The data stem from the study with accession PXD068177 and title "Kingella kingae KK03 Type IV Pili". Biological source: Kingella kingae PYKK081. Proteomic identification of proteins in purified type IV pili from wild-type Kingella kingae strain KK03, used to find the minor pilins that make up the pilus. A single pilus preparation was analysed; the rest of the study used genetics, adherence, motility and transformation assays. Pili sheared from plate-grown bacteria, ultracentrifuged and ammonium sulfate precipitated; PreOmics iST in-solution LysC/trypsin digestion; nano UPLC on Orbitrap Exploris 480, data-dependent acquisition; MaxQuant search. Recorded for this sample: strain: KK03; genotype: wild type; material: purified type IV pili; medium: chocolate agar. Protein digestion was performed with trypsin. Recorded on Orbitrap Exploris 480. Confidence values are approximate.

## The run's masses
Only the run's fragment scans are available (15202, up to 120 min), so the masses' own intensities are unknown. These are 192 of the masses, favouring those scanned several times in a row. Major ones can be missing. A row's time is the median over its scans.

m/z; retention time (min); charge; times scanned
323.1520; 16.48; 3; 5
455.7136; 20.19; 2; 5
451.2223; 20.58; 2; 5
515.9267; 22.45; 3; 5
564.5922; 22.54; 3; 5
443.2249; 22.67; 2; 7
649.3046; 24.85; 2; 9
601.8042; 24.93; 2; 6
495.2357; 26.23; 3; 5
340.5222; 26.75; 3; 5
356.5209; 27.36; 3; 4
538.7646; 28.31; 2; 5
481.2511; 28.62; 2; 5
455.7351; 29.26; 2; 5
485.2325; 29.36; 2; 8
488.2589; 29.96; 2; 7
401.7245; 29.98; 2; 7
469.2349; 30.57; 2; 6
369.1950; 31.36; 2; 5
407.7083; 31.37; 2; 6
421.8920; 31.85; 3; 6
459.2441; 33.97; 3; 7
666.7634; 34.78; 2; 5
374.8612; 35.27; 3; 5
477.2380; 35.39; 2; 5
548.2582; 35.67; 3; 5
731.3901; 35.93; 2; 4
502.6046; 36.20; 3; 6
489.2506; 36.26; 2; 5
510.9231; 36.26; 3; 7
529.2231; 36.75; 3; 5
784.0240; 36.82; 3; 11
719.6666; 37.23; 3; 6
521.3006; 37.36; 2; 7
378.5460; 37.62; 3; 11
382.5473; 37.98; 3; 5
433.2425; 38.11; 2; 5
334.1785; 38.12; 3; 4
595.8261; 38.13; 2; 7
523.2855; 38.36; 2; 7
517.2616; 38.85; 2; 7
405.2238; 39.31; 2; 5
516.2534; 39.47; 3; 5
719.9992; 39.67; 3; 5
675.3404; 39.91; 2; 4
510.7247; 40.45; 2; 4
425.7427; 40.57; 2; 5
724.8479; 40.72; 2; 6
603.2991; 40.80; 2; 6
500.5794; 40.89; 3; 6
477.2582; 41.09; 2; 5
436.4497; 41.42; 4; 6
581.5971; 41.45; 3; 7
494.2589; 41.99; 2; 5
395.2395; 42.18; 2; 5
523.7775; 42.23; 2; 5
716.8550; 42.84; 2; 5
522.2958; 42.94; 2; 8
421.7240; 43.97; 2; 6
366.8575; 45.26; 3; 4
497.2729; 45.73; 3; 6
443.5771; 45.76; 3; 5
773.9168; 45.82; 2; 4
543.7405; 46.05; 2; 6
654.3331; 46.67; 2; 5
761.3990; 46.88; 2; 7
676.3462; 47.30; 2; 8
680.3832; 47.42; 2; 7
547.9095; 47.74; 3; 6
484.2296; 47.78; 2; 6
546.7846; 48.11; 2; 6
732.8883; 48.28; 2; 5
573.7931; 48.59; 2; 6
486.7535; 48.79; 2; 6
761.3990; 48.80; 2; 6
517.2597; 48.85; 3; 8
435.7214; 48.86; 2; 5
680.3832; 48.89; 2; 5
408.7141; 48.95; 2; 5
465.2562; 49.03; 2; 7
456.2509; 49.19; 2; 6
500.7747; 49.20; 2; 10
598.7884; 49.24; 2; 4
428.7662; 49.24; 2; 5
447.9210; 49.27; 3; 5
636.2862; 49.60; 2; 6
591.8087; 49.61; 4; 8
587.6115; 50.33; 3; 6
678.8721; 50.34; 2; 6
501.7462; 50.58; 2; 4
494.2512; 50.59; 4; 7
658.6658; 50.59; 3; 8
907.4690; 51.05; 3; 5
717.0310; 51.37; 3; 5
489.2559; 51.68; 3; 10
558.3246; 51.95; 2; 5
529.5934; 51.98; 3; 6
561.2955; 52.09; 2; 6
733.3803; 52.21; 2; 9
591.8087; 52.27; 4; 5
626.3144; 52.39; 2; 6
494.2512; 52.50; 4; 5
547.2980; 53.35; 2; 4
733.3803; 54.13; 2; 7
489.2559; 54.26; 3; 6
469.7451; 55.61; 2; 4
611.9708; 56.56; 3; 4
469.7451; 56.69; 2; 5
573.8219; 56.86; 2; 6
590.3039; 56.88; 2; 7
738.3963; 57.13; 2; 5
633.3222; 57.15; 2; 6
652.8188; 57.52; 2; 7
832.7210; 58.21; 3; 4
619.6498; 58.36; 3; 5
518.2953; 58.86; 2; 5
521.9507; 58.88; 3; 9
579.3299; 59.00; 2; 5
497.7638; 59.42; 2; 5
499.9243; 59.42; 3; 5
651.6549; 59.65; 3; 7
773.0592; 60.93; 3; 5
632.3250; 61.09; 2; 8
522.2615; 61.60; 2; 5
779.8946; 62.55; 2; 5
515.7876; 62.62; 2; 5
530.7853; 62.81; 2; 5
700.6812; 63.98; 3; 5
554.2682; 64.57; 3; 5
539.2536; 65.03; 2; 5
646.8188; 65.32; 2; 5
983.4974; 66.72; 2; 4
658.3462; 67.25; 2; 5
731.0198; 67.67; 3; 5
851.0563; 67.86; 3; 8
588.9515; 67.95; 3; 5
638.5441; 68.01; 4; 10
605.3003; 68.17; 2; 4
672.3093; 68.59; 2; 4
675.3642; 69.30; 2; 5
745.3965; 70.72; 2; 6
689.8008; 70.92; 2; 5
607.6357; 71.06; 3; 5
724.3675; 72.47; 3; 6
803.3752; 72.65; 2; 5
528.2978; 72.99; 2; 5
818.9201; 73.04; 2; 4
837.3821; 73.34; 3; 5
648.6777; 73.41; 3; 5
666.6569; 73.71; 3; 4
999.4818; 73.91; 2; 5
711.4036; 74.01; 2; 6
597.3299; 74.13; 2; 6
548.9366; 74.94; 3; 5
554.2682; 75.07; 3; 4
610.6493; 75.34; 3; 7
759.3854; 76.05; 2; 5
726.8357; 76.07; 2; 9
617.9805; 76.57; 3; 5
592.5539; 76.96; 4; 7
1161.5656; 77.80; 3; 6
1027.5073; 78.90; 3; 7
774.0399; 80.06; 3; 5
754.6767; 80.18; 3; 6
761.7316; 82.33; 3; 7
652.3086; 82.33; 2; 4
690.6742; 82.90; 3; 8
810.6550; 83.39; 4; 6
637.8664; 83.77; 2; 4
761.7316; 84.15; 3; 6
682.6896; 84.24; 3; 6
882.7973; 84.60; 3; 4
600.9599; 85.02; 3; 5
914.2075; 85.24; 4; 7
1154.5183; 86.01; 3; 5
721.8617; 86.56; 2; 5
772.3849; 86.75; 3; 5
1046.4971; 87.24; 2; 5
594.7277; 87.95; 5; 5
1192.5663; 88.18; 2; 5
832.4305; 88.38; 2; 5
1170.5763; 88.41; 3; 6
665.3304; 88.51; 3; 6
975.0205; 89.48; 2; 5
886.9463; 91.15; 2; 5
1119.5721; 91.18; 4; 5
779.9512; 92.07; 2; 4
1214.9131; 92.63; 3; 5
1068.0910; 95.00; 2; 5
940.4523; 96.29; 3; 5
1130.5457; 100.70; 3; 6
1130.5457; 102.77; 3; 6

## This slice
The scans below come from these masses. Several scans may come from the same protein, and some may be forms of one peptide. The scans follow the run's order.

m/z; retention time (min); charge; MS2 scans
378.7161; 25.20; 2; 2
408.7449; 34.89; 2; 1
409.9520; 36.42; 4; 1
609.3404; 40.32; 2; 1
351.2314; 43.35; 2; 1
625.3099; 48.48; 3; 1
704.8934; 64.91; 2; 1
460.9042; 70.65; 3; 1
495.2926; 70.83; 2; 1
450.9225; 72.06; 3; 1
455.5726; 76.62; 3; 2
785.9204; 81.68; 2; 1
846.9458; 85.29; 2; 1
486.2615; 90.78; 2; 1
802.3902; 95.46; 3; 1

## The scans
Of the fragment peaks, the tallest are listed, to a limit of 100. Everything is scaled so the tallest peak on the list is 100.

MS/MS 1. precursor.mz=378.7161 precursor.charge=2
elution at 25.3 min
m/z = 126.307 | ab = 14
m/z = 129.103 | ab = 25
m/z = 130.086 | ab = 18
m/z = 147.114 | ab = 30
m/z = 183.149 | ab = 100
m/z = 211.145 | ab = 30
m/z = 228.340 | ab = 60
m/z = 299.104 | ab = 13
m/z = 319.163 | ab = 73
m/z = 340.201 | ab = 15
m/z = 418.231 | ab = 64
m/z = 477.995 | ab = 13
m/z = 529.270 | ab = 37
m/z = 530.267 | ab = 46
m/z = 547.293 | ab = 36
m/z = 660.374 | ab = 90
Suggested sequence: PLQVGDK 0.95
Source protein: Uncharacterized protein conserved in bacteria (NCTC10529_01164, A0AAX2J3Q9)
Peaks accounted for: 129.103 y1-H2O | 130.086 y1-NH3 | 147.114 y1 | 183.149 a2 | 211.145 b2 | 319.163 y3 | 418.231 y4 | 529.270 y5-NH3

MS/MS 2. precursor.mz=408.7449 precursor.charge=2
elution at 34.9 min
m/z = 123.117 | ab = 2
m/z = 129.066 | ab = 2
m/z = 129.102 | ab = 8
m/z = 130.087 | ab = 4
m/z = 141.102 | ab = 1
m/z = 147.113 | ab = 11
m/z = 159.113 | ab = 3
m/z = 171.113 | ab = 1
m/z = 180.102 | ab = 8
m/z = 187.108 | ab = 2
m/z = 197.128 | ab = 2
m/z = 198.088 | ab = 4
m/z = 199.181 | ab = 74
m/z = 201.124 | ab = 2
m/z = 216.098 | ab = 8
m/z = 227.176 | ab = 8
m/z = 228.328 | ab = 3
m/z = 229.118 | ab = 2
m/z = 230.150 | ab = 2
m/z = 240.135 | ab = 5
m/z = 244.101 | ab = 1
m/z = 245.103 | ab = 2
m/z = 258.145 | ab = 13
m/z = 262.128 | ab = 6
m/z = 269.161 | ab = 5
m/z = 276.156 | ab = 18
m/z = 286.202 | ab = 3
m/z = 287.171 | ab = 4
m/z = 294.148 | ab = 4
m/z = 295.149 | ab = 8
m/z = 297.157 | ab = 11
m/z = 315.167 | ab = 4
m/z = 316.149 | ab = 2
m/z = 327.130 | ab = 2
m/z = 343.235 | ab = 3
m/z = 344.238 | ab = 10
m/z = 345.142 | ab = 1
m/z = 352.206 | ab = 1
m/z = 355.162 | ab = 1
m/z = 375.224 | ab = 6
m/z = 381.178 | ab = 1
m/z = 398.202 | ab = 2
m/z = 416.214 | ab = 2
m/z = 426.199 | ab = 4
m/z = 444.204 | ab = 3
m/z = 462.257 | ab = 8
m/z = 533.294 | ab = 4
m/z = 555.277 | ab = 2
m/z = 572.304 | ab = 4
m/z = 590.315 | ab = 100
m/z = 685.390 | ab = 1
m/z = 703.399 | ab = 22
Suggested sequence: LIGASVEK 0.99
Source protein: Uncharacterized protein conserved in bacteria (NCTC10529_01164, A0AAX2J3Q9)
Peaks accounted for: 129.066 int GA | 129.102 y1-H2O | 130.087 y1-NH3 | 147.113 y1 | 159.113 int SV-CO | 171.113 int IG | 187.108 int SV | 198.088 int GAS-H2O | 199.181 a2 | 201.124 int VE-CO | 216.098 int GAS | 227.176 b2 | 229.118 int VE | 258.145 y2-H2O | 276.156 y2 | 315.167 int GASV | 316.149 int SVE | 352.206 y7²⁺ | 375.224 y3 | 462.257 y4 | 533.294 y5 | 572.304 y6-H2O | 590.315 y6 | 685.390 y7-H2O | 703.399 y7

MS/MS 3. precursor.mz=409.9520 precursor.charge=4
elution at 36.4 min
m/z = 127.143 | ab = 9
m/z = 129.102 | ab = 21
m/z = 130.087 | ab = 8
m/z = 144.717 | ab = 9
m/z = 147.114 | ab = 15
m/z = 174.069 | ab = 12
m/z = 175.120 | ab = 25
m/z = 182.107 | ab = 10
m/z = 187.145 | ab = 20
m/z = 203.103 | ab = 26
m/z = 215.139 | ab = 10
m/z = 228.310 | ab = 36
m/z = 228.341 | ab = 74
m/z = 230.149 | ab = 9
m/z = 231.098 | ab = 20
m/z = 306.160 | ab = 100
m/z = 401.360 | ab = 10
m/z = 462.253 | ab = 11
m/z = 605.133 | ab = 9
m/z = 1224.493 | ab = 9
Suggested sequence: TELHTHINDNGVMR 0.90
Source protein: Uncharacterized protein conserved in bacteria (NCTC10529_01164, A0AAX2J3Q9)
Peaks accounted for: 175.120 y1 | 203.103 a2 | 231.098 b2 | 306.160 y2 | 462.253 y4

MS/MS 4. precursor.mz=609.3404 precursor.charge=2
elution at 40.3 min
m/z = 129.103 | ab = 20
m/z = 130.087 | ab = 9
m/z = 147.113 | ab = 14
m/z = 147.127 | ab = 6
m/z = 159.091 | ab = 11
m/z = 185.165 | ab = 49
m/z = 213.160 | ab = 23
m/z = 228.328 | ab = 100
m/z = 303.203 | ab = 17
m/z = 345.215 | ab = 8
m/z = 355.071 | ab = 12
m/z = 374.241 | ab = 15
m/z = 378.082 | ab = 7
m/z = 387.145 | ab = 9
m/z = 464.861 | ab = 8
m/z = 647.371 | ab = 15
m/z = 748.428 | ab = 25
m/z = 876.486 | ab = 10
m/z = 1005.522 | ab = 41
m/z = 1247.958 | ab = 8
Suggested sequence: LVEQTSSVAGVK 0.99
Source protein: HMA domain-containing protein (NCTC10529_01579, A0AAX2J4M6)
Peaks accounted for: 129.103 y1-H2O | 130.087 y1-NH3 | 147.113 y1 | 185.165 a2 | 213.160 b2 | 303.203 y3 | 374.241 y4 | 647.371 y7 | 748.428 y8 | 876.486 y9 | 1005.522 y10

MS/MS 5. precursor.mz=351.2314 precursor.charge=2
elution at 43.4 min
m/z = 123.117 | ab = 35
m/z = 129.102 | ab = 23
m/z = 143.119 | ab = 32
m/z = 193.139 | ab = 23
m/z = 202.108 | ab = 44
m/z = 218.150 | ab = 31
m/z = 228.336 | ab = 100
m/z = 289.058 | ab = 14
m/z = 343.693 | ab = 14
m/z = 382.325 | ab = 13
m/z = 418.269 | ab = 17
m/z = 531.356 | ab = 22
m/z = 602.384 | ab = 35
Suggested sequence: VAISLAK 0.99
Source protein: Transaldolase (tal, A0AAX2J569)
Peaks accounted for: 129.102 y1-H2O | 143.119 a2 | 218.150 y2 | 418.269 y4 | 531.356 y5 | 602.384 y6

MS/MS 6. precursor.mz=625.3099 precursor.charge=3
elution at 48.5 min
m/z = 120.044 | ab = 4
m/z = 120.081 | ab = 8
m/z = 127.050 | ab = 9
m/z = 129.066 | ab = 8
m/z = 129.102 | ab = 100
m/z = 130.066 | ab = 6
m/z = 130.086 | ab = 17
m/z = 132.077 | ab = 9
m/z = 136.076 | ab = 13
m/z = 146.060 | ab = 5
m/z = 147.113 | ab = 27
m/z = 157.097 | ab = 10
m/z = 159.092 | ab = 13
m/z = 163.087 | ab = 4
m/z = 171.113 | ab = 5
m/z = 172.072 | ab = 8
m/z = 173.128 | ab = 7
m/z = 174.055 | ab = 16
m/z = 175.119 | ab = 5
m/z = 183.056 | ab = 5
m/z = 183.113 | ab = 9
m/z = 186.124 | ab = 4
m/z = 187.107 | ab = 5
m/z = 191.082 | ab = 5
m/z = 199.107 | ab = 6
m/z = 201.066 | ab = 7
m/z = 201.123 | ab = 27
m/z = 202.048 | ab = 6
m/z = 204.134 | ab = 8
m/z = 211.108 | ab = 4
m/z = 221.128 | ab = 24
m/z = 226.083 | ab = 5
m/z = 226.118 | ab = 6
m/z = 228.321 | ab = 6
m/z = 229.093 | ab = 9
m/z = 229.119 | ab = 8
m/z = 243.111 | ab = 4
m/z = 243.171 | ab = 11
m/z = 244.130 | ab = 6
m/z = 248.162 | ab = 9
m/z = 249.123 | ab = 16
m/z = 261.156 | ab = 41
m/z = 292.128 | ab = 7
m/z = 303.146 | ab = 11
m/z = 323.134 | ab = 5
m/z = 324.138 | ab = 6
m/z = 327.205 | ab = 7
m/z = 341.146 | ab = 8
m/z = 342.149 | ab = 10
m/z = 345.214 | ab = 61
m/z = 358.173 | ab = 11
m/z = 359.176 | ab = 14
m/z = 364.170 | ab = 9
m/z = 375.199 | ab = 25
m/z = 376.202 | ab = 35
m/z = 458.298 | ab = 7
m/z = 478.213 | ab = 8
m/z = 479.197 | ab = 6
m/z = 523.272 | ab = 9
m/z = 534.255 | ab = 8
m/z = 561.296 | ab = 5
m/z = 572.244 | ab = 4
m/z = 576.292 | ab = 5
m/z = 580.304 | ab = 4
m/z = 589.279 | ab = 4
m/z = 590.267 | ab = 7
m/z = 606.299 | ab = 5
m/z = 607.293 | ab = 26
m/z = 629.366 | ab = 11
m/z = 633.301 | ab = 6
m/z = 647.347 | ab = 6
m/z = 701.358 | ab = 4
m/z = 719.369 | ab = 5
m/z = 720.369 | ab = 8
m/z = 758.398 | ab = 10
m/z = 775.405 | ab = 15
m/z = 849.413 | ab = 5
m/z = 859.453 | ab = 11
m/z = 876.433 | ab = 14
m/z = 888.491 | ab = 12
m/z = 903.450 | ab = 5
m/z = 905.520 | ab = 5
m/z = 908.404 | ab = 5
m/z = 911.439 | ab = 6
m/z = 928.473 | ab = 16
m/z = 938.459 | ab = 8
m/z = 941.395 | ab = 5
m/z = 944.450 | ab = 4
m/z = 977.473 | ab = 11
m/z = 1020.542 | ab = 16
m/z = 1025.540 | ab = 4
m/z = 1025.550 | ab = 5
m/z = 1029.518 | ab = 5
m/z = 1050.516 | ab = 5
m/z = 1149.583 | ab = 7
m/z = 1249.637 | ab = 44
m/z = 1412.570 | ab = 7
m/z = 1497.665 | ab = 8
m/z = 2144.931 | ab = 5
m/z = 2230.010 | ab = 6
Suggested sequence: NQETVYNHIQLSSANR 0.90
Source protein: Outer membrane lipoprotein (NCTC10529_01550, A0AAX2J4R5)
Peaks accounted for: 136.076 imm Y | 175.119 y1 | 226.083 b2-NH3 | 243.111 b2 | 561.296 y10-H2O²⁺ | 647.347 y6 | 775.405 y7 | 888.491 y8 | 1025.550 y9

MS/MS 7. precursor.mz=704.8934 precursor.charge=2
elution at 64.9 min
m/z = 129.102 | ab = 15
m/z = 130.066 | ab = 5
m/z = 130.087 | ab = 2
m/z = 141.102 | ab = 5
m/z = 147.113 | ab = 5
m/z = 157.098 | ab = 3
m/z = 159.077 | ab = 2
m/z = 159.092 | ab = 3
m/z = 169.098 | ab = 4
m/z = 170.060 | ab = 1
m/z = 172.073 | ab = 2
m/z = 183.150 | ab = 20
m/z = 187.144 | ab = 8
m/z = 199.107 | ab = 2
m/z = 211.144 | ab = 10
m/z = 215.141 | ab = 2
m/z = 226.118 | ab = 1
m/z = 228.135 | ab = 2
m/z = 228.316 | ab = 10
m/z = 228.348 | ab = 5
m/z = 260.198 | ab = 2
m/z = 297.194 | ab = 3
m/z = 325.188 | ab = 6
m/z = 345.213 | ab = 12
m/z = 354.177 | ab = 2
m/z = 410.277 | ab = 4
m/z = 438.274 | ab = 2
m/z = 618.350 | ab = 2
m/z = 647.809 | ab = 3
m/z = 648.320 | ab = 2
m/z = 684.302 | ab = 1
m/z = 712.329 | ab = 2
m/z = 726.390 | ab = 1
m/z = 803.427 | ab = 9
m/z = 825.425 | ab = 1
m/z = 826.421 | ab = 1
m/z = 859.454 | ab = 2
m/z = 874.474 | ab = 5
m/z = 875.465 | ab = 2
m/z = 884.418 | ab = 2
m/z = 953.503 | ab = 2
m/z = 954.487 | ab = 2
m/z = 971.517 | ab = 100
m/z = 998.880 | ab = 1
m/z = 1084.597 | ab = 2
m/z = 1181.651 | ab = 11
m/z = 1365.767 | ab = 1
Suggested sequence: GGIPLPAGQTQELK 0.99
Source protein: Uncharacterized protein conserved in bacteria (NCTC10529_01164, A0AAX2J3Q9)
Peaks accounted for: 129.102 y1-H2O | 130.087 y1-NH3 | 141.102 int PA-CO | 147.113 y1 | 169.098 int PA | 183.150 int IP-CO | 211.144 int IP | 226.118 int PAG | 228.135 b3 | 260.198 y2 | 297.194 a4 | 325.188 b4 | 354.177 int PAGQ | 410.277 a5 | 438.274 b5 | 618.350 y5 | 803.427 y7 | 874.474 y8 | 875.465 b10-NH3 | 953.503 y9-H2O | 954.487 y9-NH3 | 971.517 y9 | 1084.597 y10 | 1181.651 y11

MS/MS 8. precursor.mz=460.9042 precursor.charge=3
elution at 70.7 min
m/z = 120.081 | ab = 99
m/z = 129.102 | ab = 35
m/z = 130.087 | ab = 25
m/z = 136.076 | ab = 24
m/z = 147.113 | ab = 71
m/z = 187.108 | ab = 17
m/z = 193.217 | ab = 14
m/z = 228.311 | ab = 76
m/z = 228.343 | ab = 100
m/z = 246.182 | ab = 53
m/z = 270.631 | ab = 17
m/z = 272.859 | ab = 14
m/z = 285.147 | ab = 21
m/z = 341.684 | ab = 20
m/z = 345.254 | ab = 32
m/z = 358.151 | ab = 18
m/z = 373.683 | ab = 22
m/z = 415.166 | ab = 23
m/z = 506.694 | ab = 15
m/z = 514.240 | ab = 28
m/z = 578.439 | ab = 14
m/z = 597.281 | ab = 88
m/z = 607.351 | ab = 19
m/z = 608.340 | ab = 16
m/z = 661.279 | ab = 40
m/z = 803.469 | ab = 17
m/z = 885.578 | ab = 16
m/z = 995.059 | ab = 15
Suggested sequence: GGYHVM[Oxidation]IFDVVK 0.99
Source protein: Uncharacterized protein conserved in bacteria (NCTC10529_01164, A0AAX2J3Q9)
Peaks accounted for: 120.081 imm F | 129.102 y1-H2O | 130.087 y1-NH3 | 136.076 imm Y | 147.113 y1 | 246.182 y2 | 345.254 y3 | 358.151 int GYH | 415.166 b4 | 514.240 b5 | 597.281 b6-CH4SO | 607.351 y5 | 661.279 b6 | 803.469 y7-CH4SO

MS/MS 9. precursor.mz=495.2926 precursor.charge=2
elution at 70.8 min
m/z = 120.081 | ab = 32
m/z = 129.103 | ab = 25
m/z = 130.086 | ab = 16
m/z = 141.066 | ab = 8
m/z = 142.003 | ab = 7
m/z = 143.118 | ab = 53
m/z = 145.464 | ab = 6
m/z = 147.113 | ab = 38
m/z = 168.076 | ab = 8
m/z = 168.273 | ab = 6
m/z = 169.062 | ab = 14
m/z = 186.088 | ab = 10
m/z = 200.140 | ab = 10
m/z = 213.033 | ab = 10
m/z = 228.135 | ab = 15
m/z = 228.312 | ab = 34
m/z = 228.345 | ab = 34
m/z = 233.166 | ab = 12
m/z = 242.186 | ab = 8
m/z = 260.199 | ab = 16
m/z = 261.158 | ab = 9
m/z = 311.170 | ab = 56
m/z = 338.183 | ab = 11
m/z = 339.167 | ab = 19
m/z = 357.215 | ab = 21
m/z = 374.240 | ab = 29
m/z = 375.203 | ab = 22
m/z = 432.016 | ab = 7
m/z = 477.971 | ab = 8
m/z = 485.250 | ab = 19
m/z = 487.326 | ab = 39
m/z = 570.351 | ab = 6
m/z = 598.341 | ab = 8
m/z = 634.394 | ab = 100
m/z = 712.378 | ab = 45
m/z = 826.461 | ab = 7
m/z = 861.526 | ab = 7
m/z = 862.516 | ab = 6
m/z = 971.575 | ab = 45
Suggested sequence: QGGIFINLK 0.99
Source protein: Uncharacterized protein conserved in bacteria (NCTC10529_01164, A0AAX2J3Q9)
Peaks accounted for: 120.081 imm F | 129.103 y1-H2O | 130.086 y1-NH3 | 147.113 y1 | 168.076 b2-H2O | 169.062 b2-NH3 | 186.088 b2 | 200.140 int IN-CO | 228.135 int IN | 242.186 y2-H2O | 260.199 y2 | 338.183 b4-H2O | 339.167 b4-NH3 | 357.215 y3-NH3 | 374.240 y3 | 375.203 int FIN | 485.250 b5-H2O | 487.326 y4 | 598.341 b6-H2O | 634.394 y5 | 712.378 b7-H2O | 826.461 b8-NH3 | 861.526 y8

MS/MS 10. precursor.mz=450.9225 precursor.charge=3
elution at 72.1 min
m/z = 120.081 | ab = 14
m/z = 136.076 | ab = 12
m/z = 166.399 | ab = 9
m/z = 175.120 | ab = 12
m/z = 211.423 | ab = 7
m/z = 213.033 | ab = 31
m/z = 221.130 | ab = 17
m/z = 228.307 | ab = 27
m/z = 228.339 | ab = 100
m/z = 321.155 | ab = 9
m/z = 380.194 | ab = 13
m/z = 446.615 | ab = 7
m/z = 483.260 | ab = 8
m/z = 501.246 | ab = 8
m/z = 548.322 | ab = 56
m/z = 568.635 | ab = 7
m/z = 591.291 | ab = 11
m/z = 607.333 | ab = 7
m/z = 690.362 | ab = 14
Suggested sequence: HELPNVLPLYR 0.99
Source protein: Uncharacterized metalloprotease yggG (yggG, A0AAX2J5A8)
Peaks accounted for: 136.076 imm Y | 175.120 y1 | 321.155 y2-NH3 | 380.194 b3 | 548.322 y4 | 591.291 b5 | 690.362 b6

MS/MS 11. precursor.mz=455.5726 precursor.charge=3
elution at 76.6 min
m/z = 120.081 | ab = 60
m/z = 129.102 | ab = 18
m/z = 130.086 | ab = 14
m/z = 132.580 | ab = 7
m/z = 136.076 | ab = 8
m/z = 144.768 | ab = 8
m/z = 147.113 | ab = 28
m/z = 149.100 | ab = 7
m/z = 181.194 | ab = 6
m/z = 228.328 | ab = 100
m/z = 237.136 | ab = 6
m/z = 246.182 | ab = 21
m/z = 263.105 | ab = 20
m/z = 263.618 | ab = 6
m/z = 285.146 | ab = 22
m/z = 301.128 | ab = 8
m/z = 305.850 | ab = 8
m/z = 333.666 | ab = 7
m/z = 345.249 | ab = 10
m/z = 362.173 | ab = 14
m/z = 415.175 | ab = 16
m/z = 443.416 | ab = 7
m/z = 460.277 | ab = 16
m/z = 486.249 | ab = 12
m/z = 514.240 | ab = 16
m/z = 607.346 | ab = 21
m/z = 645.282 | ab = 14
Against scan 8, the neutral mass is about 15.99 Da lighter. The peaks in common include scan 8's b4, b5, y1, y2, y3 and y5. Moved by the same mass: that scan's b6 to 645.282.
Suggested sequence: GGYHVMIFDVVK 0.99
Source protein: Uncharacterized protein conserved in bacteria (NCTC10529_01164, A0AAX2J3Q9)
Peaks accounted for: 120.081 imm F | 129.102 y1-H2O | 130.086 y1-NH3 | 136.076 imm Y | 147.113 y1 | 237.136 int HV | 246.182 y2 | 263.105 int FD | 301.128 int YH | 345.249 y3 | 362.173 int FDV | 415.175 b4 | 460.277 y4 | 486.249 a5 | 514.240 b5 | 607.346 y5 | 645.282 b6

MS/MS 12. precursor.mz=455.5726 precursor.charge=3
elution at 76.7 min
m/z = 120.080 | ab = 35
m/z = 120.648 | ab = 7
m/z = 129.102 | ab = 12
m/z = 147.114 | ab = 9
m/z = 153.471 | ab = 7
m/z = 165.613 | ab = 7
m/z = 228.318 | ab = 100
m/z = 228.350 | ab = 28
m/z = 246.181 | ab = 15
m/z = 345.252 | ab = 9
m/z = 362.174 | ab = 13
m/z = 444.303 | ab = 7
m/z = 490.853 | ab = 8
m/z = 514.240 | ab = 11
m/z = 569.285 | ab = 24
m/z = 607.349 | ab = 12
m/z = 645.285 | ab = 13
Same precursor as scan 11 and at about the same time. Shared peaks include scan 11's b5, b6, y1, y2, y3 and y5.
Suggested sequence: GGYHVMIFDVVK 0.99
Source protein: Uncharacterized protein conserved in bacteria (NCTC10529_01164, A0AAX2J3Q9)
Peaks accounted for: 120.080 imm F | 129.102 y1-H2O | 147.114 y1 | 246.181 y2 | 345.252 y3 | 362.174 int FDV | 514.240 b5 | 607.349 y5 | 645.285 b6

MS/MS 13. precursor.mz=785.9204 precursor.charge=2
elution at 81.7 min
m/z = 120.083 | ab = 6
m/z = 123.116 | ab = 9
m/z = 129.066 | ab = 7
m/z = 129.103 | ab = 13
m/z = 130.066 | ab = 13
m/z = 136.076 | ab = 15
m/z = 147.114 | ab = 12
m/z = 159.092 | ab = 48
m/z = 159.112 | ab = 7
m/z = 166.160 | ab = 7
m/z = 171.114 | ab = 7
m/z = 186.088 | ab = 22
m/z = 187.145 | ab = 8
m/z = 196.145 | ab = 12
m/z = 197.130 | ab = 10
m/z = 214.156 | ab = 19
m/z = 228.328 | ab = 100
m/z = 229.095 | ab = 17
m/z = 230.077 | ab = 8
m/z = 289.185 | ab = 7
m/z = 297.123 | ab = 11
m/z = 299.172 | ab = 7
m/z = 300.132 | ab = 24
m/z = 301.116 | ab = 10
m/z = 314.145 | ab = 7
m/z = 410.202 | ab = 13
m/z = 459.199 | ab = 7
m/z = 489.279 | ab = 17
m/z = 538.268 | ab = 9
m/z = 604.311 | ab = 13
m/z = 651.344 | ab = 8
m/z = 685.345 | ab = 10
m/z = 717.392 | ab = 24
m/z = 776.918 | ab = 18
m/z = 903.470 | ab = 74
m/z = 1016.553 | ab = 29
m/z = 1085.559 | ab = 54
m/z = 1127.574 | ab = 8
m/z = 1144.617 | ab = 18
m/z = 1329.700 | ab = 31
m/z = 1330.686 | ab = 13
Suggested sequence: QLGQQIWLDNLSR 0.99
Source protein: Transaldolase (tal, A0AAX2J569)
Peaks accounted for: 159.092 imm W | 171.114 int LG | 186.088 int GQ | 214.156 a2 | 230.077 int DN | 299.172 b3 | 314.145 int GQQ | 410.202 b4-NH3 | 489.279 y4 | 538.268 b5-NH3 | 604.311 y5 | 651.344 b6-NH3 | 717.392 y6 | 776.918 precursor-H2O²⁺ | 903.470 y7 | 1016.553 y8 | 1127.574 y9-NH3 | 1144.617 y9 | 1329.700 y11

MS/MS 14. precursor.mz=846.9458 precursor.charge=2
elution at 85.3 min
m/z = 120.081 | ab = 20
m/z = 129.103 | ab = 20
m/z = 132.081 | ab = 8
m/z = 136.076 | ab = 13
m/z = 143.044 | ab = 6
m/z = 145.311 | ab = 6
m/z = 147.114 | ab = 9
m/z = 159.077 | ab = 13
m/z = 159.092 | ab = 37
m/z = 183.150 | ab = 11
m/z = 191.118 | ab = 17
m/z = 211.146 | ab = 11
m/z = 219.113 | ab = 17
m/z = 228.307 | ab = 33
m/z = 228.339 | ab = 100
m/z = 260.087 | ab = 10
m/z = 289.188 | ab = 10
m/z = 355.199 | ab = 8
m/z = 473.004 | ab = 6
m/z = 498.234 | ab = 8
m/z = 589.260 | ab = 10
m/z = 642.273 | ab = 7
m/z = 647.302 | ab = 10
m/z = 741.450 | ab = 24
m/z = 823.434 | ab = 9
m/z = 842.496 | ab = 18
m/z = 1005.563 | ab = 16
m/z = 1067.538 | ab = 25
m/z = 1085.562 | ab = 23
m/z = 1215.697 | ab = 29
Suggested sequence: AFSGDPLYTPEIAALK 0.90
Source protein: Transaldolase (tal, A0AAX2J569)
Peaks accounted for: 120.081 imm F | 129.103 y1-H2O | 136.076 imm Y | 147.114 y1 | 191.118 a2 | 219.113 b2 | 260.087 int SGD | 741.450 y7 | 842.496 y8 | 1005.563 y9 | 1215.697 y11

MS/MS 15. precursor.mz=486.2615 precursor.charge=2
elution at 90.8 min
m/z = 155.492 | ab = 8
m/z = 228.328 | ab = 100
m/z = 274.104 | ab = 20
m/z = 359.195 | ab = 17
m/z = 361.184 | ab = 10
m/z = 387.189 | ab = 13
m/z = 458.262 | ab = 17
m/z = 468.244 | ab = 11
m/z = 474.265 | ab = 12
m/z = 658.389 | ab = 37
Suggested sequence: TAPEVLEGR 0.75
Source protein: HPr kinase/phosphorylase (hprK, A0AAX2J976), if the peptide is right
Peaks accounted for: 361.184 y3 | 474.265 y4

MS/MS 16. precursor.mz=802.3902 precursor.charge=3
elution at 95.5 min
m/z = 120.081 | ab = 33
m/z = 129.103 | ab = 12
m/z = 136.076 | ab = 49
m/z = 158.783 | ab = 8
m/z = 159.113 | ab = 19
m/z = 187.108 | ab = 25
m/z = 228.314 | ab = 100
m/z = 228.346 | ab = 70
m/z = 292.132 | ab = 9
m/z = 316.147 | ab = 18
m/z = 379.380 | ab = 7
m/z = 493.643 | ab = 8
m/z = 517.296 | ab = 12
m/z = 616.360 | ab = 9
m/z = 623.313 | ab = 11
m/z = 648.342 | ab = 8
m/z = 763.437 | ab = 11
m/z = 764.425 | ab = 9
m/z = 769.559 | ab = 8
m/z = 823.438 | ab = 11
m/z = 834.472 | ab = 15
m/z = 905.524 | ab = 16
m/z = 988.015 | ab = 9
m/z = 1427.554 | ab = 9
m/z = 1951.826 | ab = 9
Suggested sequence: AAYQDWQQYFAQAAFVGLAEK 0.90
Source protein: Transaldolase (tal, A0AAX2J569)
Peaks accounted for: 120.081 imm F | 129.103 y1-H2O | 136.076 imm Y | 517.296 y5 | 616.360 y6 | 763.437 y7 | 834.472 y8 | 905.524 y9

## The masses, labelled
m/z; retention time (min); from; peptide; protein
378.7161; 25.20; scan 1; PLQVGDK; Uncharacterized protein conserved in bacteria (A0AAX2J3Q9)
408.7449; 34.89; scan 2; LIGASVEK; Uncharacterized protein conserved in bacteria (A0AAX2J3Q9)
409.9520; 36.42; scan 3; TELHTHINDNGVMR; Uncharacterized protein conserved in bacteria (A0AAX2J3Q9)
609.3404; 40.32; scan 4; LVEQTSSVAGVK; HMA domain-containing protein (A0AAX2J4M6)
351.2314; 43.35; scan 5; VAISLAK; tal
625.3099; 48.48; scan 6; NQETVYNHIQLSSANR; Outer membrane lipoprotein (A0AAX2J4R5)
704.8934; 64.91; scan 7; GGIPLPAGQTQELK; Uncharacterized protein conserved in bacteria (A0AAX2J3Q9)
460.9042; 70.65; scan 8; GGYHVM[Oxidation]IFDVVK; Uncharacterized protein conserved in bacteria (A0AAX2J3Q9)
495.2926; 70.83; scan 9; QGGIFINLK; Uncharacterized protein conserved in bacteria (A0AAX2J3Q9)
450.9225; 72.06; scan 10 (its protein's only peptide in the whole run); HELPNVLPLYR; yggG (rests on one peptide)
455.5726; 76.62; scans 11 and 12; GGYHVMIFDVVK; Uncharacterized protein conserved in bacteria (A0AAX2J3Q9)
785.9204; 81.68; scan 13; QLGQQIWLDNLSR; tal
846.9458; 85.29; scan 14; AFSGDPLYTPEIAALK; tal
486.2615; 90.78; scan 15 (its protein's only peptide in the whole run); TAPEVLEGR (uncertain); hprK, if the peptide is right (rests on one peptide)
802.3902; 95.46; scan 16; AAYQDWQQYFAQAAFVGLAEK; tal

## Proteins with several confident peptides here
- Scans 1, 2, 3, 7, 8, 9, 11 and 12: 6 peptides of Uncharacterized protein conserved in bacteria (NCTC10529_01164, A0AAX2J3Q9). These scans cover residues 38-46, 55-62, 68-81, 87-100 and 102-120 of its 162 residues.
- Scans 5, 13, 14 and 16: 4 peptides of Transaldolase (tal, A0AAX2J569). These scans cover residues 9-21, 50-65 and 221-248 of its 351 residues.